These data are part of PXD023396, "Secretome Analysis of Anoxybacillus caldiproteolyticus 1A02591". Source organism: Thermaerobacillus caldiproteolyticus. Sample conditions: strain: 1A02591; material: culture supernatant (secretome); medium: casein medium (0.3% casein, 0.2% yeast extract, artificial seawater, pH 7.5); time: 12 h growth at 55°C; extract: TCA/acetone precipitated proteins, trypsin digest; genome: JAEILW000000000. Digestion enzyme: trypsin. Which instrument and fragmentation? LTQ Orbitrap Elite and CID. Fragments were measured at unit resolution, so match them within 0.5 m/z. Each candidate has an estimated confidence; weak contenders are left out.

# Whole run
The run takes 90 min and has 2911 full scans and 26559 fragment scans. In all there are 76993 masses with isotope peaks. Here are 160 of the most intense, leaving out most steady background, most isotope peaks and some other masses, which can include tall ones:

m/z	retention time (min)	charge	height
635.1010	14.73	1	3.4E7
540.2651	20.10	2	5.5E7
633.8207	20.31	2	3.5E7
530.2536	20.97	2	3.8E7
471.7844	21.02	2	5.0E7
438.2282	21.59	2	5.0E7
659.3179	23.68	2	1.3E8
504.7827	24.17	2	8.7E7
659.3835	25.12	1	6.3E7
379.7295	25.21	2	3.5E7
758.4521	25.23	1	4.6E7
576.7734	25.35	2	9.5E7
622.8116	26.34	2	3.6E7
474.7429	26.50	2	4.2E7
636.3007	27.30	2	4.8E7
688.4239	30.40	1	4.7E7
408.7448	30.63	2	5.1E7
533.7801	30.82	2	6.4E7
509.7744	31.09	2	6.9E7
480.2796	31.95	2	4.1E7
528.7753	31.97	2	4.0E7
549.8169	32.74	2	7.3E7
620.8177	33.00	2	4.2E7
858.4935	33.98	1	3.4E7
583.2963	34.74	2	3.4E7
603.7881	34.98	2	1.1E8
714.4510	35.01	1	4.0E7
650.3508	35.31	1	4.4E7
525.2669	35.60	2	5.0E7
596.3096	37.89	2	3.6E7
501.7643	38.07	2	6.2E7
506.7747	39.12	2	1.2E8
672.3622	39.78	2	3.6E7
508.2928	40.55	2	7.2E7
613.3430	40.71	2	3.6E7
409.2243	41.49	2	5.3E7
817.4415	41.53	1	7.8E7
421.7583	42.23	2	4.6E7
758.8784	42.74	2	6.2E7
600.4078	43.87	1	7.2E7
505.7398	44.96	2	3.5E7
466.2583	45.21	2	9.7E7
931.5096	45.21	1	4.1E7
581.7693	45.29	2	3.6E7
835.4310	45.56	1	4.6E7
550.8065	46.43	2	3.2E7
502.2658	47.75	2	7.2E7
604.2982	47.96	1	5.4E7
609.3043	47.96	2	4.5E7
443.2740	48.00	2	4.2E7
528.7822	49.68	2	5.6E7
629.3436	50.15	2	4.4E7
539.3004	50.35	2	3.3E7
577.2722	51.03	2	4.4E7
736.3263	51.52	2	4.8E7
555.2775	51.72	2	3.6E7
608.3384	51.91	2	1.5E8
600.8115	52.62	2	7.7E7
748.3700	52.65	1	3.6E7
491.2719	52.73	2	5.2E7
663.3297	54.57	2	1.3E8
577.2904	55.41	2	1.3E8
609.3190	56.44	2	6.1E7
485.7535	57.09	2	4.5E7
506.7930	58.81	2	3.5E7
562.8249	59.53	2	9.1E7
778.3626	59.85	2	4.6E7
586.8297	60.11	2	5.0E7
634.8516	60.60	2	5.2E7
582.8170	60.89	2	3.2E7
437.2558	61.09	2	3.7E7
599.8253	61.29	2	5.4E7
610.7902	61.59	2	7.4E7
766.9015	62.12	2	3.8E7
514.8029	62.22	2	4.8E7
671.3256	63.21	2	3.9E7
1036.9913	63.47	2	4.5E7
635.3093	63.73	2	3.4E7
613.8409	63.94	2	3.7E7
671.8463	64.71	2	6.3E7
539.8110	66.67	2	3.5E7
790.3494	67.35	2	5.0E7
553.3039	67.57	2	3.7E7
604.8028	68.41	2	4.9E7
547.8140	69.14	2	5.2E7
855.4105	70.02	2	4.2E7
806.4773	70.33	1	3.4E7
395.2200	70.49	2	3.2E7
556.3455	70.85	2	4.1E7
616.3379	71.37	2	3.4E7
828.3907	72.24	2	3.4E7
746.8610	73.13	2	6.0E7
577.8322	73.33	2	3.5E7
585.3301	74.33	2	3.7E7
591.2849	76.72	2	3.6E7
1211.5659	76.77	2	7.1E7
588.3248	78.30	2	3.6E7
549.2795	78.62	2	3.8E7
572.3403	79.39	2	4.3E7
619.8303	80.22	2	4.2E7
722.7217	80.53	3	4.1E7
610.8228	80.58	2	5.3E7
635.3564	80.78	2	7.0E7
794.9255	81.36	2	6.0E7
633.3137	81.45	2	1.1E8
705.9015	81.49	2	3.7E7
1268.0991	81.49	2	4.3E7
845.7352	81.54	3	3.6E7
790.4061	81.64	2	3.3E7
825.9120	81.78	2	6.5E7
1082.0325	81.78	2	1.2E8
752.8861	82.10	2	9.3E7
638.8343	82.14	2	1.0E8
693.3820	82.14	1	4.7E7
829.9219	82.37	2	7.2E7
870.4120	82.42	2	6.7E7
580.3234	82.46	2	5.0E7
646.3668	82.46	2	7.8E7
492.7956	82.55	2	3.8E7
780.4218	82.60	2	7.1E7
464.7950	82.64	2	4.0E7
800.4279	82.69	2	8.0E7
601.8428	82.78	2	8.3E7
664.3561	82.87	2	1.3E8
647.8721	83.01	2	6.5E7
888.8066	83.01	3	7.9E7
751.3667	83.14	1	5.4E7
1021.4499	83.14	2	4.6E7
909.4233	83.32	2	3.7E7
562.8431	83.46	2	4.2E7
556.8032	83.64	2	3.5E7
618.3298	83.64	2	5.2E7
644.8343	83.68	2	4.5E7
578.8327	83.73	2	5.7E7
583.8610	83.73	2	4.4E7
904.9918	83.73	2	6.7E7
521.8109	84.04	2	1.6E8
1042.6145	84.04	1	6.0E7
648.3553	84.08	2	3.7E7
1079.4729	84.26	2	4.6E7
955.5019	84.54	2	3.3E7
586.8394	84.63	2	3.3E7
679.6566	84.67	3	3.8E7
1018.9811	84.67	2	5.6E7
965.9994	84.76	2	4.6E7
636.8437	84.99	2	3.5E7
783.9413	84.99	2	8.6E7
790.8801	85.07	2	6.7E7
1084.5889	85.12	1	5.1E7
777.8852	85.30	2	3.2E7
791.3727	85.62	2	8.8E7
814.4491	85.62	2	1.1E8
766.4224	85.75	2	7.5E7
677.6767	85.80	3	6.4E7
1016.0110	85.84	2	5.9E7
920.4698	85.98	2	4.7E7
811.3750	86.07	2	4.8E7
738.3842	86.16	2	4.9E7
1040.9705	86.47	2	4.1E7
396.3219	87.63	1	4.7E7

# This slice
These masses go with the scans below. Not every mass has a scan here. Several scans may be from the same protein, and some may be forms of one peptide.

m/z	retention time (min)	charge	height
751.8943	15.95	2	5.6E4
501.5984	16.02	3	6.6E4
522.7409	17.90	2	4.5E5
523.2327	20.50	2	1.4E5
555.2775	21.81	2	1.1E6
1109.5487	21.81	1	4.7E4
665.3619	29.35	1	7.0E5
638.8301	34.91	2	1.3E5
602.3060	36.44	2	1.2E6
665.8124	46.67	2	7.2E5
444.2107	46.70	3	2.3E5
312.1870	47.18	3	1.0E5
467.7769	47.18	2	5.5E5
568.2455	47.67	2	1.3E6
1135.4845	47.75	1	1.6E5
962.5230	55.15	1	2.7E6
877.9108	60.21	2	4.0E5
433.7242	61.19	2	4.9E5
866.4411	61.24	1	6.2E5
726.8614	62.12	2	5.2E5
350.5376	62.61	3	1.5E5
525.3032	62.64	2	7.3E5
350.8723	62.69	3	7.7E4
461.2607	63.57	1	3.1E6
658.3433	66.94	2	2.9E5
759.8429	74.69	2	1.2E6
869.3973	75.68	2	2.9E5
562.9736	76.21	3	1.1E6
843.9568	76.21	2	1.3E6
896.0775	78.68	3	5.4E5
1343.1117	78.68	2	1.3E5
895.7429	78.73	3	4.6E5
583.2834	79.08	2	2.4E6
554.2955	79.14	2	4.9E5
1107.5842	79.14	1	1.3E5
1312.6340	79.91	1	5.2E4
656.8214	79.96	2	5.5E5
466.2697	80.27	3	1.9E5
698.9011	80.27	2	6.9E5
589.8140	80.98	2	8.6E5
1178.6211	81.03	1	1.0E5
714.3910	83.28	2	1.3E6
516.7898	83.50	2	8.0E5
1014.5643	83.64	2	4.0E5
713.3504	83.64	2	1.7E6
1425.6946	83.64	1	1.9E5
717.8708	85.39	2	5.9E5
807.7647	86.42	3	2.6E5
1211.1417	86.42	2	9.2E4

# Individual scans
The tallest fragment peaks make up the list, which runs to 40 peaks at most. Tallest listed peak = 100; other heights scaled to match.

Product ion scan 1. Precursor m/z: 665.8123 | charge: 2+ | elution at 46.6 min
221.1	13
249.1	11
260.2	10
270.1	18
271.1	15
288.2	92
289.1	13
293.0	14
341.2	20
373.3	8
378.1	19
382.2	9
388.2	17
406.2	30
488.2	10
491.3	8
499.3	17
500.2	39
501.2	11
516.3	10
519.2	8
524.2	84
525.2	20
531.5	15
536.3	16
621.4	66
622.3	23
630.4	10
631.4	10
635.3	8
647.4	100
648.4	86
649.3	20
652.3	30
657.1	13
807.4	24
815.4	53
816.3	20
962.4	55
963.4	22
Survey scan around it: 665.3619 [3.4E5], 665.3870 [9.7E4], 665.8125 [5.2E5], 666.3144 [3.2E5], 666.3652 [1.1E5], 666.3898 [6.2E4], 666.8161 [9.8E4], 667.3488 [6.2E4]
Peak annotations:
* 524.2 = y4
* 652.3 = y5
* 815.4 = y6
* 962.4 = y7
* 531.5 = y8++
* 270.1 = b3
* 516.3 = b5
* 807.4 = b7
* 635.3 = y5-NH3
* 341.2 = a4
* 488.2 = a5
* 657.1 = precursor-H2O++
* 525.2 = y4 iso1
* 816.3 = y6 iso1
* 963.4 = y7 iso1
Suggested sequence: GPDVFYQPHDR
Estimated probability: 99%
Other possibilities: none

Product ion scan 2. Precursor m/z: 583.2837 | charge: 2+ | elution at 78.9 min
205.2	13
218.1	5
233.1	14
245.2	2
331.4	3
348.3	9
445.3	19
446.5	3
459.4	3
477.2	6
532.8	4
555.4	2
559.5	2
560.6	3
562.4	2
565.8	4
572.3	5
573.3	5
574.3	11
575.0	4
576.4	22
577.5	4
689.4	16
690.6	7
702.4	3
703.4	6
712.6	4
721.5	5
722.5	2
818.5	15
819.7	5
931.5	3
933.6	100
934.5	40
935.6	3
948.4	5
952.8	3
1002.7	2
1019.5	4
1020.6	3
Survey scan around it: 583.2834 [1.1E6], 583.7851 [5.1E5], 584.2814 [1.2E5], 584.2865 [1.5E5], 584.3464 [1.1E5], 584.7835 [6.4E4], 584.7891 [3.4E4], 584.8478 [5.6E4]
Peak annotations:
* 218.1 = y2
* 331.4 = y3
* 445.3 = y4
* 576.4 = y5
* 689.4 = y6
* 818.5 = y7
* 933.6 = y8
* 532.8 = y9++
* 233.1 = b2
* 348.3 = b3
* 477.2 = b4
* 948.4 = b8
* 1019.5 = b9
* 572.3 = b5-H2O
* 573.3 = b5-NH3
* 703.4 = b6-H2O
* 931.5 = b8-NH3
* 205.2 = a2
* 574.3 = precursor-H2O++
* 577.5 = y5 iso1
* 690.6 = y6 iso1
* 819.7 = y7 iso1
* 934.5 = y8 iso1
* 1020.6 = b9 iso1
Suggested sequence: TMDELMNIAK
Estimated probability: 99%
Other possibilities: none

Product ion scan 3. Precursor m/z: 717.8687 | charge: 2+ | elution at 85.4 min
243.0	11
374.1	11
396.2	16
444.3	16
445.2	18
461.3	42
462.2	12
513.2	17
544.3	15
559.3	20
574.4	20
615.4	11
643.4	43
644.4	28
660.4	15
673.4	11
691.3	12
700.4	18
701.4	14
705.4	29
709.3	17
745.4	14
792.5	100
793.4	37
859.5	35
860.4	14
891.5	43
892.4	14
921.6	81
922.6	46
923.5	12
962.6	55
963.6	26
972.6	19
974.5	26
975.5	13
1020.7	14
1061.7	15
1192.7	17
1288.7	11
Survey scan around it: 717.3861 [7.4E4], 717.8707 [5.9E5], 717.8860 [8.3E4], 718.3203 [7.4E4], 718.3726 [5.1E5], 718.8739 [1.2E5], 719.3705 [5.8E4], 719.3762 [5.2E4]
Peak annotations:
* 461.3 = y4
* 574.4 = y5
* 705.4 = y6
* 792.5 = y7
* 891.5 = y8
* 962.6 = y9
* 1061.7 = y10
* 1192.7 = y11
* 374.1 = b3
* 544.3 = b5
* 643.4 = b6
* 974.5 = b9
* 1288.7 = b12
* 444.3 = y4-NH3
* 445.2 = a4
* 615.4 = a6
* 462.2 = y4 iso1
* 793.4 = y7 iso1
* 892.4 = y8 iso1
* 963.6 = y9 iso1
* 975.5 = b9 iso1
Suggested sequence: IEMVAVSMLDQAK
Estimated probability: 99%
Other possibilities: none

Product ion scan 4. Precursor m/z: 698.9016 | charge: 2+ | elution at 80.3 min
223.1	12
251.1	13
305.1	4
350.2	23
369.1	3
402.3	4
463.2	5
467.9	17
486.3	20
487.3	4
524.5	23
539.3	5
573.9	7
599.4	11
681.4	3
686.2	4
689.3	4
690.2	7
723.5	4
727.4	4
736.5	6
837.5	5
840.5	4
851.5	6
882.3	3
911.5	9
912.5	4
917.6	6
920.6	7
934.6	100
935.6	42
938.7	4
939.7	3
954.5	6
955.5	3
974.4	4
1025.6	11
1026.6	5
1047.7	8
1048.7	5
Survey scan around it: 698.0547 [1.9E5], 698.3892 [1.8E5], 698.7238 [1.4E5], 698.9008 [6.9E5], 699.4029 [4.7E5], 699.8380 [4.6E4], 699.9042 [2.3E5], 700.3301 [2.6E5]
Peak annotations:
* 486.3 = y4
* 599.4 = y5
* 736.5 = y6
* 837.5 = y7
* 934.6 = y8
* 467.9 = y8++
* 1047.7 = y9
* 524.5 = y9++
* 573.9 = y10++
* 251.1 = b2
* 350.2 = b3
* 463.2 = b4
* 911.5 = b8
* 917.6 = y8-NH3
* 223.1 = a2
* 487.3 = y4 iso1
* 912.5 = b8 iso1
* 935.6 = y8 iso1
* 1048.7 = y9 iso1
Suggested sequence: SYVLPTHLPITR
Estimated probability: 99%
Other possibilities: none

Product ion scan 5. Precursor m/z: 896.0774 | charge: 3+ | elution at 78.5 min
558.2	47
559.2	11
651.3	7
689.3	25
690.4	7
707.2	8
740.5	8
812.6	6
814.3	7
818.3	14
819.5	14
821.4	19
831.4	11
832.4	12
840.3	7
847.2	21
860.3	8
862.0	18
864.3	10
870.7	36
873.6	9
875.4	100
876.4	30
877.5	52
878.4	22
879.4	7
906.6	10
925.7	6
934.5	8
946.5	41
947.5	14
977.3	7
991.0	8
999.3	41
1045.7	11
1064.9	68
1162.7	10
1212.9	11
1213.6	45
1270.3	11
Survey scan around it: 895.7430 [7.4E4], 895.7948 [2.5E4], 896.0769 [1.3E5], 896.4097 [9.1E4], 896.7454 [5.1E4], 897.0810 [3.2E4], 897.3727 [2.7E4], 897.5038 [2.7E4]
Peak annotations:
* 558.2 = y5
* 689.3 = y6
* 818.3 = y7
* 875.4 = y8
* 946.5 = y9
* 819.5 = y14++
* 651.3 = y17+++
* 1162.7 = y20++
* 1212.9 = y21++
* 870.7 = b14++
* 934.5 = b16++
* 999.3 = b17++
* 1064.9 = b18++
* 1270.3 = b22++
* 831.4 = b7-NH3
* 925.7 = b16-H2O++
* 559.2 = y5 iso1
* 690.4 = y6 iso1
* 876.4 = y8 iso1
* 947.5 = y9 iso1
Suggested sequence: FITNEENSLHYYEVAGEMPANEK as its M+1 isotope
Estimated probability: 55%
Other possibilities: FITN(+0.98)EENSLHYYEVAGEMPANEK (15%); FITNEEN(+0.98)SLHYYEVAGEMPANEK (15%)

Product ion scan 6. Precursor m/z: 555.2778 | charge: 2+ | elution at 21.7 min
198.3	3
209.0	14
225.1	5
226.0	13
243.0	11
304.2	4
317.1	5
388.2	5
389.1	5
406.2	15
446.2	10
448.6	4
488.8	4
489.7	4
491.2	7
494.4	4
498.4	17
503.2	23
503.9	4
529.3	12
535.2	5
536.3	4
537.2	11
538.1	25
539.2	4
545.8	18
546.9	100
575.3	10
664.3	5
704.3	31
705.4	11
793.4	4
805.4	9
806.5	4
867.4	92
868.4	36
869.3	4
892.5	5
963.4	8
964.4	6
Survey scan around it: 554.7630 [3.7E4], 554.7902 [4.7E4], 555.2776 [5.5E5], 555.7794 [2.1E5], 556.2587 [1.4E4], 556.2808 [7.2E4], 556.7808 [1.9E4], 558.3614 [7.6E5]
Peak annotations:
* 317.1 = y3
* 446.2 = y4
* 575.3 = y5
* 704.3 = y6
* 867.4 = y7
* 498.4 = y8++
* 243.0 = b2
* 406.2 = b3
* 535.2 = b4
* 664.3 = b5
* 793.4 = b6
* 892.5 = b7
* 963.4 = b8
* 225.1 = b2-H2O
* 226.0 = b2-NH3
* 388.2 = b3-H2O
* 389.1 = b3-NH3
* 705.4 = y6 iso1
* 868.4 = y7 iso1
* 964.4 = b8 iso1
Suggested sequence: NKYEEEVAK
Estimated probability: 99%
Other possibilities: none

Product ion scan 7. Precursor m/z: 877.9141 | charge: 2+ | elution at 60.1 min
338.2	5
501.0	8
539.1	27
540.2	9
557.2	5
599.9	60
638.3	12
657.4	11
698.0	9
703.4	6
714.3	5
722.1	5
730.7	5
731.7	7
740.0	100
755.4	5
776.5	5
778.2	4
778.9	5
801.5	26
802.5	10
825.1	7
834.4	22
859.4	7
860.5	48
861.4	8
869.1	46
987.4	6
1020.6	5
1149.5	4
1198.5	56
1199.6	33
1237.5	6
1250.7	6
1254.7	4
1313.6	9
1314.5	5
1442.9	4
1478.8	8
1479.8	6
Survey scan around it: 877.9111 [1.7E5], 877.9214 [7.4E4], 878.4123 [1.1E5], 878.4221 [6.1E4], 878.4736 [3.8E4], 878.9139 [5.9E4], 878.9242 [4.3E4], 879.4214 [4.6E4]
Peak annotations:
* 338.2 = y2
* 501.0 = y3
* 638.3 = y4
* 801.5 = y5
* 987.4 = y7
* 1198.5 = y9
* 599.9 = y9++
* 1313.6 = y10
* 657.4 = y10++
* 722.1 = y11++
* 778.2 = y12++
* 557.2 = b5
* 1254.7 = b11
* 539.1 = b5-H2O
* 1237.5 = b11-NH3
* 869.1 = precursor-H2O++
* 802.5 = y5 iso1
* 1199.6 = y9 iso1
* 1314.5 = y10 iso1
Suggested sequence: QALEDPNSVYHYYR
Estimated probability: 99%
Other possibilities: none

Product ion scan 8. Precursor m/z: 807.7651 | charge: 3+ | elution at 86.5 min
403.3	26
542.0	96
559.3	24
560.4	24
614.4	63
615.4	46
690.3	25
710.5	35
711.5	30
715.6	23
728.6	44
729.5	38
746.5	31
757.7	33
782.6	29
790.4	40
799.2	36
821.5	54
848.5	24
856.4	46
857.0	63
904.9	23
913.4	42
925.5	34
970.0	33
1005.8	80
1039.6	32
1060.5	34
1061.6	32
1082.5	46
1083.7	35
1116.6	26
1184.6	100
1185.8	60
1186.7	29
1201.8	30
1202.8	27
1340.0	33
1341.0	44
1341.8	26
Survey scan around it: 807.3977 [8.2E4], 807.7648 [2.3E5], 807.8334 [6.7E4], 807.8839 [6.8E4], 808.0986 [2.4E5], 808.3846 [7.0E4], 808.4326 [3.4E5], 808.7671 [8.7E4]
Peak annotations:
* 403.3 = y3
* 614.4 = y5
* 728.6 = y6
* 799.2 = y7
* 1082.5 = y10
* 856.4 = y16++
* 913.4 = y17++
* 970.0 = y18++
* 710.5 = b7
* 1340.0 = b13
* 904.9 = b18++
* 782.6 = y7-NH3
* 559.3 = b11-H2O++
* 1083.7 = y10 iso1
Suggested sequence: LDAIALLAKPEGFPDAANPNDIR
Estimated probability: 90%
Other possibilities: none

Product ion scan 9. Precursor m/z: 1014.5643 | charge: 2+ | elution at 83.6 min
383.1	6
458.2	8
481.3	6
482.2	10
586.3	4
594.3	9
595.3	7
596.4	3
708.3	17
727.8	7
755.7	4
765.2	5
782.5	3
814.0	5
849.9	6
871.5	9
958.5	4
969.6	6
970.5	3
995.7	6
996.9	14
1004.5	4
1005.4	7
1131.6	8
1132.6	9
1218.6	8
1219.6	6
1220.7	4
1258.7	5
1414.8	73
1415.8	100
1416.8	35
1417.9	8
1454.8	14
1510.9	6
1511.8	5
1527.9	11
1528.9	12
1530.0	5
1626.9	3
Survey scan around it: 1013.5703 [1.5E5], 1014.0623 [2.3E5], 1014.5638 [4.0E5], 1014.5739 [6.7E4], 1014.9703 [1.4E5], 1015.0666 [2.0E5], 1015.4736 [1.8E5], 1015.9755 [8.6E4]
Peak annotations:
* 458.2 = y4
* 586.3 = y5
* 1131.6 = y10
* 1218.6 = y11
* 1414.8 = y13
* 708.3 = y13++
* 1527.9 = y14
* 1626.9 = y15
* 814.0 = y15++
* 782.5 = y7-H2O
* 1510.9 = y14-NH3
* 383.1 = b4-H2O
* 482.2 = b5-H2O
* 1219.6 = y11 iso1
* 1511.8 = y14-NH3 iso1
* 1528.9 = y14 iso1
Suggested sequence: Q(+0.98)TVAVIPVSPSFTIKPGER as its M+1 isotope
Estimated probability: 75%
Other possibilities: QTVAVIPVSPSFTIKPGER as its M+2 isotope (15%)

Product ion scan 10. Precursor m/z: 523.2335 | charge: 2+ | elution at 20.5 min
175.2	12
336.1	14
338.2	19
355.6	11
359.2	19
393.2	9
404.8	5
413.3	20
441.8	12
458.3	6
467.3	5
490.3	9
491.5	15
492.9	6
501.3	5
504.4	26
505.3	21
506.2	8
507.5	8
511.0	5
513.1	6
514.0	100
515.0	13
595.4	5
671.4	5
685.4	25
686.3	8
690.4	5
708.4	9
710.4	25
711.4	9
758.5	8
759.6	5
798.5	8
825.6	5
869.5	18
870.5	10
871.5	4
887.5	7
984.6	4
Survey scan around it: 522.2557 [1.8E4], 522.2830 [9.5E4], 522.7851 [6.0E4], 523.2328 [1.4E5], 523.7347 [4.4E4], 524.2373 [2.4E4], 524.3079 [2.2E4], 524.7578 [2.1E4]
Peak annotations:
* 175.2 = y1
* 338.2 = y2
* 467.3 = y3
* 595.4 = y4
* 710.4 = y5
* 355.6 = y5++
* 825.6 = y6
* 413.3 = y6++
* 441.8 = y7++
* 336.1 = b3
* 708.4 = b6
* 690.4 = b6-H2O
* 514.0 = precursor-H2O++
* 711.4 = y5 iso1
Suggested sequence: YGN(+0.98)DKEYR
Estimated probability: 99%
Other possibilities: none

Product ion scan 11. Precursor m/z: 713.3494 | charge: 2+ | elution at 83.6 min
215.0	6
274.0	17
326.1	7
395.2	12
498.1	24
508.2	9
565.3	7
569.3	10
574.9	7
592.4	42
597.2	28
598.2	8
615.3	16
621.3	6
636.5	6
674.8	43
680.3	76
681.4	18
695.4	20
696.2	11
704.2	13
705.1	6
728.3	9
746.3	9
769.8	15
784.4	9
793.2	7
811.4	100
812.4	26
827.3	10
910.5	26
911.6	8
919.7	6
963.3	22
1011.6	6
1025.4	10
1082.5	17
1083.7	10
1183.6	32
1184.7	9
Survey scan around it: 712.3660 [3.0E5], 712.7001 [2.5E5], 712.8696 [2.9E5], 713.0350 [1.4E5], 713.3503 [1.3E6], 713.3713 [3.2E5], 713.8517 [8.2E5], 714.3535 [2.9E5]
Peak annotations:
* 395.2 = y3
* 508.2 = y4
* 565.3 = y5
* 680.3 = y6
* 811.4 = y7
* 910.5 = y8
* 1025.4 = y9
* 1082.5 = y10
* 1183.6 = y11
* 592.4 = y11++
* 615.3 = b6
* 746.3 = b7
* 793.2 = y7-H2O
* 326.1 = b3-H2O
* 498.1 = b5-H2O
* 597.2 = b6-H2O
* 728.3 = b7-H2O
* 215.0 = a2
* 704.2 = precursor-H2O++
* 598.2 = b6-H2O iso1
* 681.4 = y6 iso1
* 812.4 = y7 iso1
* 911.6 = y8 iso1
* 1083.7 = y10 iso1
* 1184.7 = y11 iso1
Suggested sequence: EITGDVMN(+0.98)GLFTK
Estimated probability: 99%
Other possibilities: none

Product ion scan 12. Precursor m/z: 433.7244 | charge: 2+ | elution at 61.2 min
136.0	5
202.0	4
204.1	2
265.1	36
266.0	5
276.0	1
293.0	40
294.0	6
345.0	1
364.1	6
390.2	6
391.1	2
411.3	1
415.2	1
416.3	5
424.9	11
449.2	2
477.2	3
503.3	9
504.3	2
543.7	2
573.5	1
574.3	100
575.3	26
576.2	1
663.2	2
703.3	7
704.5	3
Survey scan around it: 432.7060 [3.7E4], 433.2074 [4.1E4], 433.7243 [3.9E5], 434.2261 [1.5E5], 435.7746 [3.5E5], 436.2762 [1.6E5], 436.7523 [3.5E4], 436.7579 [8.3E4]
Peak annotations:
* 204.1 = y2
* 390.2 = y3
* 503.3 = y4
* 574.3 = y5
* 703.3 = y6
* 293.0 = b2
* 364.1 = b3
* 477.2 = b4
* 663.2 = b5
* 265.1 = a2
* 424.9 = precursor-H2O++
* 391.1 = y3 iso1
* 504.3 = y4 iso1
* 575.3 = y5 iso1
* 704.5 = y6 iso1
Suggested sequence: YEALWGK
Estimated probability: 99%
Other possibilities: none

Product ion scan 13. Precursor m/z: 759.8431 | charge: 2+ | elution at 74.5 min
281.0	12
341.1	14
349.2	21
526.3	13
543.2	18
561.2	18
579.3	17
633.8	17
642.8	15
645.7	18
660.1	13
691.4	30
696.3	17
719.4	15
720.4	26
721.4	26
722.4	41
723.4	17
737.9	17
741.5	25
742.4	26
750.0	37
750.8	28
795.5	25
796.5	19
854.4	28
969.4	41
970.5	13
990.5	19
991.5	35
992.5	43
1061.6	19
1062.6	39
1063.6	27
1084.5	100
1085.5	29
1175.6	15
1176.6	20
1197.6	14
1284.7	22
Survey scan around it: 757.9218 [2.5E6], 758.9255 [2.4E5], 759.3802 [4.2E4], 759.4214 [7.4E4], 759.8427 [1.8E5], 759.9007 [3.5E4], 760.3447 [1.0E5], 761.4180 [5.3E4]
Peak annotations:
* 349.2 = y3
* 691.4 = y6
* 854.4 = y7
* 969.4 = y8
* 1084.5 = y9
* 543.2 = y9++
* 1197.6 = y10
* 1284.7 = y11
* 642.8 = y11++
* 633.8 = y11-H2O++
* 970.5 = y8 iso1
* 1085.5 = y9 iso1
Suggested sequence: FSSIDDYNDIAMK
Estimated probability: 99%
Other possibilities: none

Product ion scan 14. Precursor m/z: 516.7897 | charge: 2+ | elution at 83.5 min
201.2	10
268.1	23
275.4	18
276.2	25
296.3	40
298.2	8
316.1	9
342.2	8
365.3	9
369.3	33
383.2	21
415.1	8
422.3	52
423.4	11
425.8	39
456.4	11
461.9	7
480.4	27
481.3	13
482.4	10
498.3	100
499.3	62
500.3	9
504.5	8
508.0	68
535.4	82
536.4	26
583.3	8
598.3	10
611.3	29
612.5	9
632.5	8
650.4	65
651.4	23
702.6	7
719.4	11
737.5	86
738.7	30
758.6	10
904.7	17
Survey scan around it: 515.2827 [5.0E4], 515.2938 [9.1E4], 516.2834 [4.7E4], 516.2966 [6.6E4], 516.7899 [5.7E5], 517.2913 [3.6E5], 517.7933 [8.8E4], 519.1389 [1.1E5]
Peak annotations:
* 275.4 = y2
* 422.3 = y3
* 535.4 = y4
* 650.4 = y5
* 737.5 = y6
* 369.3 = y6++
* 425.8 = y7++
* 296.3 = b3
* 383.2 = b4
* 498.3 = b5
* 611.3 = b6
* 719.4 = y6-H2O
* 365.3 = b4-H2O
* 583.3 = a6
* 268.1 = a3 or y4++
* 508.0 = precursor-H2O++
* 423.4 = y3 iso1
* 536.4 = y4 iso1
* 612.5 = b6 iso1
* 651.4 = y5 iso1
* 738.7 = y6 iso1
Suggested sequence: (-17.03)-QALSDIFKK
Estimated probability: 99%
Other possibilities: none

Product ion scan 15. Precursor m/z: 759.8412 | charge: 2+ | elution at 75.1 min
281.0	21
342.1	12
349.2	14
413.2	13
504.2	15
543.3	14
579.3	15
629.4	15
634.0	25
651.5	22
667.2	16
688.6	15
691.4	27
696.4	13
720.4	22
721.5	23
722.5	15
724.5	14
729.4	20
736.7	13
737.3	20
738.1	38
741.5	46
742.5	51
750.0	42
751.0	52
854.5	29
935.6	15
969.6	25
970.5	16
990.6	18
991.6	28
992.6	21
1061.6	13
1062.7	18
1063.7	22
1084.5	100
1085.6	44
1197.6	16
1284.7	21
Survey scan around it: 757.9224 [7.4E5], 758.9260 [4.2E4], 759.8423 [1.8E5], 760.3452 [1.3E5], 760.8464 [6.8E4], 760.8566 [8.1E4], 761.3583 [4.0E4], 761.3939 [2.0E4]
Same precursor as scan 13. The peaks in common include scan 13's y3, y6, y7, y8, y9, y10 and y11.
Peak annotations:
* 349.2 = y3
* 691.4 = y6
* 854.5 = y7
* 969.6 = y8
* 1084.5 = y9
* 1197.6 = y10
* 1284.7 = y11
* 634.0 = y11-H2O++
* 751.0 = precursor-H2O++
* 970.5 = y8 iso1
* 1085.6 = y9 iso1
Suggested sequence: FSSIDDYNDIAMK
Estimated probability: 99%
Other possibilities: none

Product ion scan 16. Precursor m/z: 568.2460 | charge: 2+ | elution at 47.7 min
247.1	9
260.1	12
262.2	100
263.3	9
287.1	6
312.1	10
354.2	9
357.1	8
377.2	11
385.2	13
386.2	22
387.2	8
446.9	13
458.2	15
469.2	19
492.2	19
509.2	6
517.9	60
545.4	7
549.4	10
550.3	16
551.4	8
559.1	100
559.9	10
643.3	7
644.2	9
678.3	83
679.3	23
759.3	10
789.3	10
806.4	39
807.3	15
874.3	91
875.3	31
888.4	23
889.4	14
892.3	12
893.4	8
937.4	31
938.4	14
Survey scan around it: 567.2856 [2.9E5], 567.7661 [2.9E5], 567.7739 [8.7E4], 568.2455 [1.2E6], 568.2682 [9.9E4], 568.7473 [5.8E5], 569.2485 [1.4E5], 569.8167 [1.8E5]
Peak annotations:
* 262.2 = y2
* 377.2 = y3
* 492.2 = y4
* 678.3 = y5
* 806.4 = y6
* 937.4 = y7
* 469.2 = y7++
* 517.9 = y8++
* 458.2 = b4
* 644.2 = b5
* 759.3 = b6
* 874.3 = b7
* 789.3 = y6-NH3
* 312.1 = b3-H2O
* 559.1 = precursor-H2O++
* 679.3 = y5 iso1
* 807.3 = y6 iso1
* 875.3 = b7 iso1
* 938.4 = y7 iso1
Suggested sequence: TPMQWDDSR
Estimated probability: 99%
Other possibilities: none

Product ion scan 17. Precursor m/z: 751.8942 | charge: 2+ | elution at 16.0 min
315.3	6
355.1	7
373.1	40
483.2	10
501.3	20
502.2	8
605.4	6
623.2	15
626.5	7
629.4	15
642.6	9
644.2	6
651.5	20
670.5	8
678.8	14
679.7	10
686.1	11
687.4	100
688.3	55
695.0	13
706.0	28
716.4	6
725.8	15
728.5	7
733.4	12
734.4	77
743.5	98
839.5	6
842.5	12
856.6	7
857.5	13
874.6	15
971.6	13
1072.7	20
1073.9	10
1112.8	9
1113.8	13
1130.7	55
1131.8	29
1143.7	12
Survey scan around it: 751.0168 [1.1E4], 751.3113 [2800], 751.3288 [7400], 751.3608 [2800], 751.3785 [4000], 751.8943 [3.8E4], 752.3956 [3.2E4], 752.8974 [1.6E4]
Peak annotations:
* 373.1 = y3
* 501.3 = y4
* 629.4 = y5
* 728.5 = y6
* 842.5 = y7
* 971.6 = y8
* 1072.7 = y9
* 1143.7 = y10
* 623.2 = y11++
* 651.5 = y12++
* 695.0 = y13++
* 874.6 = b9
* 1130.7 = b11
* 678.8 = b13++
* 355.1 = y3-H2O
* 483.2 = y4-H2O
* 642.6 = y12-H2O++
* 644.2 = b7-NH3
* 856.6 = b9-H2O
* 857.5 = b9-NH3
* 502.2 = y4 iso1
* 1131.8 = b11 iso1
Suggested sequence: NSGTATENVKKPEK
Estimated probability: 99%
Other possibilities: none

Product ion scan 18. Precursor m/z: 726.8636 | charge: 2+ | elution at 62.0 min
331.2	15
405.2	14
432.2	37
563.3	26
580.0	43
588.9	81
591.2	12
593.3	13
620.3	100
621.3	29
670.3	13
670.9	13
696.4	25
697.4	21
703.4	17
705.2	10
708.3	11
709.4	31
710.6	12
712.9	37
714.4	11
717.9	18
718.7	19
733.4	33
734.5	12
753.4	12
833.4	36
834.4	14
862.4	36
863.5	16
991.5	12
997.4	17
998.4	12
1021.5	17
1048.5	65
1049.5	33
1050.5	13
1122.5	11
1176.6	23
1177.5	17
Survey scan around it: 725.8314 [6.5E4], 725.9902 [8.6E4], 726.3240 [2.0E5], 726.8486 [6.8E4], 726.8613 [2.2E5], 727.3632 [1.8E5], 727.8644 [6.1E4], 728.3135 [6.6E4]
Peak annotations:
* 331.2 = y3
* 432.2 = y4
* 563.3 = y5
* 620.3 = y6
* 733.4 = y7
* 862.4 = y8
* 991.5 = y9
* 1048.5 = y10
* 1176.6 = y11
* 588.9 = y11++
* 670.3 = y12++
* 405.2 = b3
* 591.2 = b5
* 833.4 = b7
* 1021.5 = b9
* 1122.5 = b10
* 717.9 = precursor-H2O++
* 621.3 = y6 iso1
* 734.5 = y7 iso1
* 834.4 = b7 iso1
* 863.5 = y8 iso1
* 1049.5 = y10 iso1
* 1177.5 = y11 iso1
Suggested sequence: IYQGEEIGMTGVR
Estimated probability: 99%
Other possibilities: none

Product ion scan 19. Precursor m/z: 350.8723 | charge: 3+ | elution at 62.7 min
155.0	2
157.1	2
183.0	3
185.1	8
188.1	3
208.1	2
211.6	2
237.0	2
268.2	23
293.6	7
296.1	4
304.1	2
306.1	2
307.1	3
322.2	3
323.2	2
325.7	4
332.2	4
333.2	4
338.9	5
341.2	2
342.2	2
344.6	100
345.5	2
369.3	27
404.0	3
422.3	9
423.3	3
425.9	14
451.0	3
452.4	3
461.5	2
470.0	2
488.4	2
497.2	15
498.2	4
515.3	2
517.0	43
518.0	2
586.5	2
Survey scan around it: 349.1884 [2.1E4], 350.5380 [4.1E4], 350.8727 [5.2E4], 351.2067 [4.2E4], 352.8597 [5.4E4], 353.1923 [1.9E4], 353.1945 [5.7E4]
Peak annotations:
* 422.3 = y3
* 268.2 = y4++
* 325.7 = y5++
* 369.3 = y6++
* 425.9 = y7++
* 183.0 = b2-NH3
* 296.1 = b3-NH3
* 497.2 = b5-H2O
* 344.6 = precursor-H2O+++
* 423.3 = y3 iso1
* 498.2 = b5-H2O iso1
Suggested sequence: QALSDIFKK as its M+1 isotope
Estimated probability: 99%
Other possibilities: none

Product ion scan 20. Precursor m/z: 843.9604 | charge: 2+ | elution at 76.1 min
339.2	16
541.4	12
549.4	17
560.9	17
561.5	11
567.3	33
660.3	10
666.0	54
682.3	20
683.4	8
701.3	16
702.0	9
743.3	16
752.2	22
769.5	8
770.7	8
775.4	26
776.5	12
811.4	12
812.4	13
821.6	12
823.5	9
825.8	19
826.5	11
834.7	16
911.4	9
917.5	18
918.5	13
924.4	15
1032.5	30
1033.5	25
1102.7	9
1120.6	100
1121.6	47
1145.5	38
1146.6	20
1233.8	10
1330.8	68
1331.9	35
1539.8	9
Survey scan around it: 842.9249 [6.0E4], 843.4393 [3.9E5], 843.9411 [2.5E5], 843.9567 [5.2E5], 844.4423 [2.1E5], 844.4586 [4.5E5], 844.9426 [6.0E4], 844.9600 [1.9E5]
Peak annotations:
* 567.3 = y5
* 682.3 = y6
* 811.4 = y7
* 924.4 = y8
* 1120.6 = y10
* 560.9 = y10++
* 1233.8 = y11
* 1330.8 = y12
* 666.0 = y12++
* 701.3 = y13++
* 752.2 = y14++
* 339.2 = b4-H2O
* 549.4 = b6-H2O
* 683.4 = y6 iso1
* 1121.6 = y10 iso1
* 1331.9 = y12 iso1
Suggested sequence: LATAPLPVLEN(+0.98)GEHPK
Estimated probability: 65%
Other possibilities: none

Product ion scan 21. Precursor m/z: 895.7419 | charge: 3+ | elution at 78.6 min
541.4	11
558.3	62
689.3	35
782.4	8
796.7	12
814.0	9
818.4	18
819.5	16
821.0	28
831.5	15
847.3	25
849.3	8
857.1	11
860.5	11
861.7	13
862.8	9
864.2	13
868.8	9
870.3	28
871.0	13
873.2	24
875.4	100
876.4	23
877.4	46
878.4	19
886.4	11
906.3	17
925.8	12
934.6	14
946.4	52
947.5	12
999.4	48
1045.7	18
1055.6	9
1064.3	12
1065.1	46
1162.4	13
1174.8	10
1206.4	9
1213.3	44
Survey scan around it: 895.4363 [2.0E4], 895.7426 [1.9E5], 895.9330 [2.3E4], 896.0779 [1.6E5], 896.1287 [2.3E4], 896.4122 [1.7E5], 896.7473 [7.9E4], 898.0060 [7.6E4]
Peak annotations:
* 558.3 = y5
* 689.3 = y6
* 818.4 = y7
* 875.4 = y8
* 946.4 = y9
* 1162.4 = y20++
* 1213.3 = y21++
* 821.0 = b13++
* 870.3 = b14++
* 934.6 = b16++
* 999.4 = b17++
* 1055.6 = b18-H2O++
* 876.4 = y8 iso1
* 947.5 = y9 iso1
Suggested sequence: FITNEENSLHYYEVAGEMPANEK
Estimated probability: 90%
Other possibilities: none

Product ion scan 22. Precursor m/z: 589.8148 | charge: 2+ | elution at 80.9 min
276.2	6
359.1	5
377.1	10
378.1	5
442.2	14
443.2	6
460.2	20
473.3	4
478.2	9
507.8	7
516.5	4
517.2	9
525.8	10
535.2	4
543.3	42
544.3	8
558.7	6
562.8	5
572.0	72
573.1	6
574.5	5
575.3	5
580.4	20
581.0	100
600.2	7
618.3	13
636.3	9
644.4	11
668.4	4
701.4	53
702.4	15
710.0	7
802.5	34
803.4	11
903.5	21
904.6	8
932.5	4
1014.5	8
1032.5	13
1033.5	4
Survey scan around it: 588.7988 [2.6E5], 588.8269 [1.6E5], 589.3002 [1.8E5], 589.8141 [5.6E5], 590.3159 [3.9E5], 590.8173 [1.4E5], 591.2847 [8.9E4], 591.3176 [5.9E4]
Peak annotations:
* 543.3 = y4
* 644.4 = y5
* 701.4 = y6
* 802.5 = y7
* 903.5 = y8
* 525.8 = y9++
* 276.2 = b3
* 377.1 = b4
* 478.2 = b5
* 535.2 = b6
* 636.3 = b7
* 1032.5 = b10
* 359.1 = b4-H2O
* 460.2 = b5-H2O
* 517.2 = b6-H2O
* 618.3 = b7-H2O
* 1014.5 = b10-H2O
* 581.0 = precursor-H2O++
* 544.3 = y4 iso1
* 702.4 = y6 iso1
* 803.4 = y7 iso1
* 904.6 = y8 iso1
Suggested sequence: AGFTTGTPWIK
Estimated probability: 99%
Other possibilities: none

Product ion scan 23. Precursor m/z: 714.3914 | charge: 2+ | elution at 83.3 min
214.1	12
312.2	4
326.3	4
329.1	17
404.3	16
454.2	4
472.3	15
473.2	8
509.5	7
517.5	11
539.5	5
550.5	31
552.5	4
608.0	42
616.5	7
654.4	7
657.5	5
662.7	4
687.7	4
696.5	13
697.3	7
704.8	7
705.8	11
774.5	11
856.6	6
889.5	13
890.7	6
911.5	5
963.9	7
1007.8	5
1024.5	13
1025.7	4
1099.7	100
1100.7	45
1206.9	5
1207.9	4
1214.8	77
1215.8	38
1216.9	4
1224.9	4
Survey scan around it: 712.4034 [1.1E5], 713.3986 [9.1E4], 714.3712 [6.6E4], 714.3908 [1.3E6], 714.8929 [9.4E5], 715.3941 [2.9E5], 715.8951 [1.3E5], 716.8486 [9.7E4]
Peak annotations:
* 404.3 = y4
* 517.5 = y5
* 616.5 = y6
* 774.5 = y8
* 889.5 = y9
* 1099.7 = y11
* 550.5 = y11++
* 1214.8 = y12
* 608.0 = y12++
* 657.5 = y13++
* 214.1 = b2
* 329.1 = b3
* 539.5 = b5
* 654.4 = b6
* 911.5 = b9
* 1024.5 = b10
* 312.2 = b3-NH3
* 705.8 = precursor-H2O++
* 890.7 = y9 iso1
* 1025.7 = b10 iso1
* 1100.7 = y11 iso1
* 1215.8 = y12 iso1
Suggested sequence: NVDPLDSAVITVGK
Estimated probability: 99%
Other possibilities: none

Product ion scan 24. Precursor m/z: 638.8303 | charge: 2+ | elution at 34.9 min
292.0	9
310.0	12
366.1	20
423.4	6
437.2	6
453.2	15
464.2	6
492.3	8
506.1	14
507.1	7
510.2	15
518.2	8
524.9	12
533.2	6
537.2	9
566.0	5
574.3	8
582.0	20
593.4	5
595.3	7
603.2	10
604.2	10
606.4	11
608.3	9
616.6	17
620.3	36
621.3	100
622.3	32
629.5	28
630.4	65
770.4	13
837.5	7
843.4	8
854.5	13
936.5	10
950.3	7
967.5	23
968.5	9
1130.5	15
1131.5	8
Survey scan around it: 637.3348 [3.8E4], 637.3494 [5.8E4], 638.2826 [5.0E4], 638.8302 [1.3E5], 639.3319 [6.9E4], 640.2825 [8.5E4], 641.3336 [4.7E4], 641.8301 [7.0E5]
Peak annotations:
* 310.0 = y2
* 423.4 = y3
* 837.5 = y6
* 936.5 = y7
* 533.2 = y8++
* 582.0 = y9++
* 854.5 = b7
* 967.5 = b8
* 1130.5 = b9
* 950.3 = b8-NH3
* 968.5 = b8 iso1
* 1131.5 = b9 iso1
Suggested sequence: NPEVREEIYK
Estimated probability: 99%
Other possibilities: none

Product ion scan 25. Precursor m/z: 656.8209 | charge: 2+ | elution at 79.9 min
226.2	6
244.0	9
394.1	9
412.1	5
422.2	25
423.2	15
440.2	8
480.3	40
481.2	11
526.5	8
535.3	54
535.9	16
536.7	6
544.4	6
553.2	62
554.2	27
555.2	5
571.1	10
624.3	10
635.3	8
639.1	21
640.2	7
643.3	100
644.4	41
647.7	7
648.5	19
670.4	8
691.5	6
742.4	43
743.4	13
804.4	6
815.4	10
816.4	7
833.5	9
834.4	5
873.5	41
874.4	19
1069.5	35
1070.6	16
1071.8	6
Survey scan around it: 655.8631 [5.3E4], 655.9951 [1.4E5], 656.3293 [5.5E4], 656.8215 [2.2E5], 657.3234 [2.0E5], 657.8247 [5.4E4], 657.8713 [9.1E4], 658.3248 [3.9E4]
Peak annotations:
* 480.3 = y4
* 643.3 = y5
* 742.4 = y6
* 873.5 = y7
* 1069.5 = y9
* 535.3 = y9++
* 244.0 = b2
* 440.2 = b4
* 571.1 = b5
* 670.4 = b6
* 526.5 = y9-H2O++
* 226.2 = b2-H2O
* 422.2 = b4-H2O
* 553.2 = b5-H2O
* 815.4 = b7-H2O
* 412.1 = a4
* 423.2 = y3 or b4-NH3
* 647.7 = precursor-H2O++
* 481.2 = y4 iso1
* 644.4 = y5 iso1
* 743.4 = y6 iso1
* 874.4 = y7 iso1
* 1070.6 = y9 iso1
Suggested sequence: ENPVMVYGTFR
Estimated probability: 99%
Other possibilities: none

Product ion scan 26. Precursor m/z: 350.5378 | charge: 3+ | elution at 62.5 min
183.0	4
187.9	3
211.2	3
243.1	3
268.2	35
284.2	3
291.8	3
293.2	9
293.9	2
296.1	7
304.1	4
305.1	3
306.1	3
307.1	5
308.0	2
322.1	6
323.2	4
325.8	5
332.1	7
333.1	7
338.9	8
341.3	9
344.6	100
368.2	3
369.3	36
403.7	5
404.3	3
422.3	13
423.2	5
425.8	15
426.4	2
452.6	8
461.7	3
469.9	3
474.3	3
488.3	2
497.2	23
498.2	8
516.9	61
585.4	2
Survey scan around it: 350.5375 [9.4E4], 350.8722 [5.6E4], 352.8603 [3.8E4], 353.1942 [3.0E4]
Against scan 14, the neutral mass is about 17.03 Da heavier. Shared peaks include scan 14's y3, y6++ and y7++.
Peak annotations:
* 422.3 = y3
* 268.2 = y4++
* 325.8 = y5++
* 369.3 = y6++
* 425.8 = y7++
* 497.2 = b5-H2O
* 452.6 = b8++ or y8-H2O++
* 344.6 = precursor-H2O+++
* 423.2 = y3 iso1
* 498.2 = b5-H2O iso1
Suggested sequence: QALSDIFKK
Estimated probability: 99%
Other possibilities: none

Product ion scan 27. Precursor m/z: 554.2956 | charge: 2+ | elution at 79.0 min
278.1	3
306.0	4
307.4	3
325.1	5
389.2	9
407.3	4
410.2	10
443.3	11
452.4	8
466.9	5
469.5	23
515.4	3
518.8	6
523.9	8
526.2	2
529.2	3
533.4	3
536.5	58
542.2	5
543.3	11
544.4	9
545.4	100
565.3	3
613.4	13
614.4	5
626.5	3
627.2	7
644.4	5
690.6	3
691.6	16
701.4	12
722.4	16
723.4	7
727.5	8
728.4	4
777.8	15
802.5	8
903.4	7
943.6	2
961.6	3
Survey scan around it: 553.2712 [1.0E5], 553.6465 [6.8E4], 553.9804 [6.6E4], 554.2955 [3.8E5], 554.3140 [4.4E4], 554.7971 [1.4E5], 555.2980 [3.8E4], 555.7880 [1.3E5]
Against scan 22, the neutral mass is about 71.04 Da lighter. Shared peaks include that scan's y4, y6, y7 and y8. Shifted by that mass: that scan's b4 to 306.0 (b3 here), b5 to 407.3 (b4 here), b7 to 565.3 (b6 here), b10 to 961.6 (b9 here).
Peak annotations:
* 543.3 = y4
* 701.4 = y6
* 802.5 = y7
* 903.4 = y8
* 452.4 = y8++
* 306.0 = b3
* 407.3 = b4
* 565.3 = b6
* 961.6 = b9
* 626.5 = y5-H2O
* 443.3 = y8-H2O++
* 389.2 = b4-H2O
* 943.6 = b9-H2O
* 278.1 = a3
* 545.4 = precursor-H2O++
Suggested sequence: GFTTGTPWIK
Estimated probability: 99%
Other possibilities: none

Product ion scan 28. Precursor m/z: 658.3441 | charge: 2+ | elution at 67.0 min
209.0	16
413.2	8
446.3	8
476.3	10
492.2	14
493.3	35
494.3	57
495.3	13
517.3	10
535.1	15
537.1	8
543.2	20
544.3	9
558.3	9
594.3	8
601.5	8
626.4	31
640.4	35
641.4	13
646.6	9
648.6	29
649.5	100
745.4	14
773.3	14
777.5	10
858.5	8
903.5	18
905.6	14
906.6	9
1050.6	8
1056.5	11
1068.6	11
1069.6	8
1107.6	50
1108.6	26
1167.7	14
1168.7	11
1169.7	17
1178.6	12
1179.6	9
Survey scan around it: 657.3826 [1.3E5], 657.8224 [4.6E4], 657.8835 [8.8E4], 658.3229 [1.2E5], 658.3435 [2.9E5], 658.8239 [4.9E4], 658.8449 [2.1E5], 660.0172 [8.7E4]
Against scan 22, this peptide measures about 137.06 Da heavier. Shared peaks include scan 22's y4 and y8. Shifted by that mass: scan 22's b3 to 413.2 (b4 here), b7 to 773.3 (b8 here), b10 to 1169.7 (b11 here).
Peak annotations:
* 446.3 = y3
* 543.2 = y4
* 903.5 = y8
* 1050.6 = y9
* 1107.6 = y10
* 1178.6 = y11
* 209.0 = b2
* 413.2 = b4
* 773.3 = b8
* 1056.5 = b10
* 1169.7 = b11
* 626.4 = y5-H2O
* 649.5 = precursor-H2O++
* 544.3 = y4 iso1
* 1108.6 = y10 iso1
* 1179.6 = y11 iso1
Suggested sequence: HAGFTTGTPWIK
Estimated probability: 99%
Other possibilities: none

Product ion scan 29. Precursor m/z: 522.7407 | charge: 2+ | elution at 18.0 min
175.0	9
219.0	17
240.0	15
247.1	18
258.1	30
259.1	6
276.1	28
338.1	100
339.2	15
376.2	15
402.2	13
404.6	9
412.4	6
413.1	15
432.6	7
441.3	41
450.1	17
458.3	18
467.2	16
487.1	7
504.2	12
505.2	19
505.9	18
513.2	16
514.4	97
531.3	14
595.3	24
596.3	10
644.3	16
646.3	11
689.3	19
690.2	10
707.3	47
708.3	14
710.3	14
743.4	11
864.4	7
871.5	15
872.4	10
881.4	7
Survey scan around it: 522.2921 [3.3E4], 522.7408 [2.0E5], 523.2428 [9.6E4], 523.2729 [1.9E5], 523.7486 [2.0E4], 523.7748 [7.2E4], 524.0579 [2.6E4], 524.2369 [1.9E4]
Against scan 10, this peptide measures about 0.99 Da lighter. Recurring here: that scan's y1, y2, y3, y4, y5 and y7++.
Peak annotations:
* 175.0 = y1
* 338.1 = y2
* 467.2 = y3
* 595.3 = y4
* 710.3 = y5
* 881.4 = y7
* 441.3 = y7++
* 450.1 = b4
* 707.3 = b6
* 864.4 = y7-NH3
* 689.3 = b6-H2O
* 596.3 = y4 iso1
* 708.3 = b6 iso1
Suggested sequence: YGNDKEYR
Estimated probability: 99%
Other possibilities: none

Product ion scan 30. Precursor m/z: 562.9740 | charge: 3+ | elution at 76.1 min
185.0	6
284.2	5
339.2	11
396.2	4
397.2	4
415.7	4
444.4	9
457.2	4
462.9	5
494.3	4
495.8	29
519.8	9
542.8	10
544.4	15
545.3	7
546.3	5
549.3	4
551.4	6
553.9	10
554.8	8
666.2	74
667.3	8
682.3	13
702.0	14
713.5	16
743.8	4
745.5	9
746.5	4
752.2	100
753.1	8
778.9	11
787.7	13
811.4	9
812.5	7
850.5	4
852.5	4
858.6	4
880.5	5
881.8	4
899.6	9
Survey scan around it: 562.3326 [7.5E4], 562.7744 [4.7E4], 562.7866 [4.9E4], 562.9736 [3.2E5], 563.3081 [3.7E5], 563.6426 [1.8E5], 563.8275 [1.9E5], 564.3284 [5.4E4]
Peak annotations:
* 682.3 = y6
* 811.4 = y7
* 462.9 = y8++
* 666.2 = y12++
* 444.4 = y12+++
* 752.2 = y14++
* 787.7 = y15++
* 185.0 = b2
* 339.2 = b4-H2O
* 745.5 = b8-H2O
* 858.6 = b9-H2O
* 494.3 = b10-H2O++
* 713.5 = b14-H2O++
* 778.9 = y15-NH3++ or y15-H2O++
* 746.5 = b8-H2O iso1
Suggested sequence: LATAPLPVLEN(+0.98)GEHPK
Estimated probability: 85%
Other possibilities: none

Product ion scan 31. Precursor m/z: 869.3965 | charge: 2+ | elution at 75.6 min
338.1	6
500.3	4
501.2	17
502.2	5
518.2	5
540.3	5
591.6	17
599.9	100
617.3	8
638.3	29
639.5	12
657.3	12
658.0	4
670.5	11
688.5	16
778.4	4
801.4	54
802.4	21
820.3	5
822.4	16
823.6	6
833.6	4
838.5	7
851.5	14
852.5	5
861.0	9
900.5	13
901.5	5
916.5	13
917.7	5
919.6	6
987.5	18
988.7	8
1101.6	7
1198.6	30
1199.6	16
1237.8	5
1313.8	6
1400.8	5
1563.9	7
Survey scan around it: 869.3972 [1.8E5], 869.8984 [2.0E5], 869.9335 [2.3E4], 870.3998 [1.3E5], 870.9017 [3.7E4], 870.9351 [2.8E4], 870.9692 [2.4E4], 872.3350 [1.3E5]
Compared with scan 7, the neutral mass is about 17.04 Da lighter. Shared peaks include scan 7's y3, y4, y5, y7, y9, y9++, y10++ and y12++. Moved by the same mass: that scan's b5 to 540.3.
Peak annotations:
* 338.1 = y2
* 501.2 = y3
* 638.3 = y4
* 801.4 = y5
* 900.5 = y6
* 987.5 = y7
* 1101.6 = y8
* 1198.6 = y9
* 599.9 = y9++
* 657.3 = y10++
* 778.4 = y12++
* 540.3 = b5
* 838.5 = b8
* 1563.9 = b13
* 820.3 = b8-H2O
* 919.6 = b9-H2O
* 502.2 = y3 iso1
* 639.5 = y4 iso1
* 802.4 = y5 iso1
* 901.5 = y6 iso1
* 988.7 = y7 iso1
* 1199.6 = y9 iso1
Suggested sequence: (-17.03)-QALEDPNSVYHYYR
Estimated probability: 99%
Other possibilities: none

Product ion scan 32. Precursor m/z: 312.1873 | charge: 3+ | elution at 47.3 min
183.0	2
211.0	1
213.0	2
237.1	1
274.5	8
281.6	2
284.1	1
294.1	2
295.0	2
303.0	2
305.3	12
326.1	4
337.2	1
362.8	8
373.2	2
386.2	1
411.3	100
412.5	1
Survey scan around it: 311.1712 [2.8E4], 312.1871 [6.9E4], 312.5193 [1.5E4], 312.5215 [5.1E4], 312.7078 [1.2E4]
Peak annotations:
* 373.2 = y3
* 305.3 = y5++
* 362.8 = y6++
* 411.3 = y7++
* 274.5 = y7+++
* 326.1 = b3
* 213.0 = b4++
* 281.6 = b5++
Suggested sequence: LPDVHVVR
Estimated probability: 99%
Other possibilities: none

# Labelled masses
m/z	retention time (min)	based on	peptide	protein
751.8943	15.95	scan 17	NSGTATENVKKPEK	Maltodextrin-binding protein (A0A7W0C064)
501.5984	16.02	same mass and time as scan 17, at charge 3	NSGTATENVKKPEK	Maltodextrin-binding protein (A0A7W0C064)
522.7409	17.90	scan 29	YGNDKEYR	Oligo-1,6-glucosidase (A0A7V9Z5H0)
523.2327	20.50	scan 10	YGN(+0.98)DKEYR	Oligo-1,6-glucosidase (A0A7V9Z5H0)
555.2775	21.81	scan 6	NKYEEEVAK	Oligo-1,6-glucosidase (A0A7V9Z5H0)
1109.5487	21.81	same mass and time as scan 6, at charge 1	NKYEEEVAK	Oligo-1,6-glucosidase (A0A7V9Z5H0)
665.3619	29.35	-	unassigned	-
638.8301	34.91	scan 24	NPEVREEIYK	Oligo-1,6-glucosidase (A0A7V9Z5H0)
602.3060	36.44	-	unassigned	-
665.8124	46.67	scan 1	GPDVFYQPHDR	Maltodextrin-binding protein (A0A7W0C064)
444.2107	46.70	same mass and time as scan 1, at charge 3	GPDVFYQPHDR	Maltodextrin-binding protein (A0A7W0C064)
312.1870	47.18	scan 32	LPDVHVVR	N-acetyldiaminopimelate deacetylase (A0A7W0BZI7)
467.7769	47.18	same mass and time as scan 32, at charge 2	LPDVHVVR	N-acetyldiaminopimelate deacetylase (A0A7W0BZI7)
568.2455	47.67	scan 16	TPMQWDDSR	Oligo-1,6-glucosidase (A0A7V9Z5H0)
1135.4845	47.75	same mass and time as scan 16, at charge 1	TPMQWDDSR	Oligo-1,6-glucosidase (A0A7V9Z5H0)
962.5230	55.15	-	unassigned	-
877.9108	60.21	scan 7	QALEDPNSVYHYYR	Oligo-1,6-glucosidase (A0A7V9Z5H0)
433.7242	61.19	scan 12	YEALWGK	Oligo-1,6-glucosidase (A0A7V9Z5H0)
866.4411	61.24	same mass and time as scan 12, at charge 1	YEALWGK	Oligo-1,6-glucosidase (A0A7V9Z5H0)
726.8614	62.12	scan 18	IYQGEEIGMTGVR	Oligo-1,6-glucosidase (A0A7V9Z5H0)
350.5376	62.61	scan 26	QALSDIFKK	Maltodextrin-binding protein (A0A7W0C064)
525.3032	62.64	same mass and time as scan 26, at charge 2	QALSDIFKK	Maltodextrin-binding protein (A0A7W0C064)
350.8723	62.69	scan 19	QALSDIFKK as its M+1 isotope	Maltodextrin-binding protein (A0A7W0C064)
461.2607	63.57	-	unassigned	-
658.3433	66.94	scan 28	HAGFTTGTPWIK	Oligo-1,6-glucosidase (A0A7V9Z5H0)
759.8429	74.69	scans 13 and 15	FSSIDDYNDIAMK	Oligo-1,6-glucosidase (A0A7V9Z5H0)
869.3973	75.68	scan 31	(-17.03)-QALEDPNSVYHYYR	Oligo-1,6-glucosidase (A0A7V9Z5H0)
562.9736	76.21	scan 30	LATAPLPVLEN(+0.98)GEHPK	Maltodextrin-binding protein (A0A7W0C064)
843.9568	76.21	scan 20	LATAPLPVLEN(+0.98)GEHPK (uncertain)	Maltodextrin-binding protein (A0A7W0C064), if the peptide is right
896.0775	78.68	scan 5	FITNEENSLHYYEVAGEMPANEK as its M+1 isotope (uncertain)	Maltodextrin-binding protein (A0A7W0C064)
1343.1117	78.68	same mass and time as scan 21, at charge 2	FITNEENSLHYYEVAGEMPANEK	Maltodextrin-binding protein (A0A7W0C064)
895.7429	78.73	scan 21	FITNEENSLHYYEVAGEMPANEK	Maltodextrin-binding protein (A0A7W0C064)
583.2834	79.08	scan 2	TMDELMNIAK	Maltodextrin-binding protein (A0A7W0C064)
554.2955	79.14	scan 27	GFTTGTPWIK	Oligo-1,6-glucosidase (A0A7V9Z5H0)
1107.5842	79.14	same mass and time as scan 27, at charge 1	GFTTGTPWIK	Oligo-1,6-glucosidase (A0A7V9Z5H0)
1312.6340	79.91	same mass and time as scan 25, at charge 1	ENPVMVYGTFR	Oligo-1,6-glucosidase (A0A7V9Z5H0)
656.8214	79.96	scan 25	ENPVMVYGTFR	Oligo-1,6-glucosidase (A0A7V9Z5H0)
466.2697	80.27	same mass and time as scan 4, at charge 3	SYVLPTHLPITR	Sporulation-control protein (A0A7V9Z9B1)
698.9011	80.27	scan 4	SYVLPTHLPITR	Sporulation-control protein (A0A7V9Z9B1)
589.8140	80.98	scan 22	AGFTTGTPWIK	Oligo-1,6-glucosidase (A0A7V9Z5H0)
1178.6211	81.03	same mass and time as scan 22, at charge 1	AGFTTGTPWIK	Oligo-1,6-glucosidase (A0A7V9Z5H0)
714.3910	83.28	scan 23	NVDPLDSAVITVGK	N-acetyldiaminopimelate deacetylase (A0A7W0BZI7)
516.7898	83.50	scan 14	(-17.03)-QALSDIFKK	Maltodextrin-binding protein (A0A7W0C064)
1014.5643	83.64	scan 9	Q(+0.98)TVAVIPVSPSFTIKPGER as its M+1 isotope (uncertain)	Sporulation-control protein (A0A7V9Z9B1)
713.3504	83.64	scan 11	EITGDVMN(+0.98)GLFTK	Maltodextrin-binding protein (A0A7W0C064)
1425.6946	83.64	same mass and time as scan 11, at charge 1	EITGDVMN(+0.98)GLFTK	Maltodextrin-binding protein (A0A7W0C064)
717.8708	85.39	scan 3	IEMVAVSMLDQAK	Maltodextrin-binding protein (A0A7W0C064)
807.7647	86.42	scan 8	LDAIALLAKPEGFPDAANPNDIR	Oligo-1,6-glucosidase (A0A7V9Z5H0)
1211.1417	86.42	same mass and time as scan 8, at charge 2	LDAIALLAKPEGFPDAANPNDIR	Oligo-1,6-glucosidase (A0A7V9Z5H0)

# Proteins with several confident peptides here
- Scans 1, 2, 3, 5, 11, 14, 17, 19, 21, 26 and 30: 8 peptides of Maltodextrin-binding protein (HNR31_001640, A0A7W0C064, Thermaerobacillus caldiproteolyticus). These scans cover residues 34-47, 60-68, 77-89, 100-110, 171-180, 252-264, 288-303 and 329-351 of its 424 residues. Scan 20 may belong here too.
- Scans 4 and 9: 2 peptides of Sporulation-control protein (HNR31_003124, A0A7V9Z9B1, Thermaerobacillus caldiproteolyticus). These scans cover residues 66-84 and 90-101 of its 325 residues.
- Scans 6, 7, 8, 10, 12, 13, 15, 16, 18, 22, 24, 25, 27, 28, 29 and 31: 13 peptides of Oligo-1,6-glucosidase (HNR31_001185, A0A7V9Z5H0, Thermaerobacillus caldiproteolyticus). These scans cover residues 169-178, 193-215, 293-299, 318-325, 345-379, 400-420, 432-445 and 453-463 of its 538 residues.
- Scans 23 and 32: 2 peptides of N-acetyldiaminopimelate deacetylase (HNR31_000934, A0A7W0BZI7, Thermaerobacillus caldiproteolyticus). These scans cover residues 217-230 and 308-315 of its 376 residues.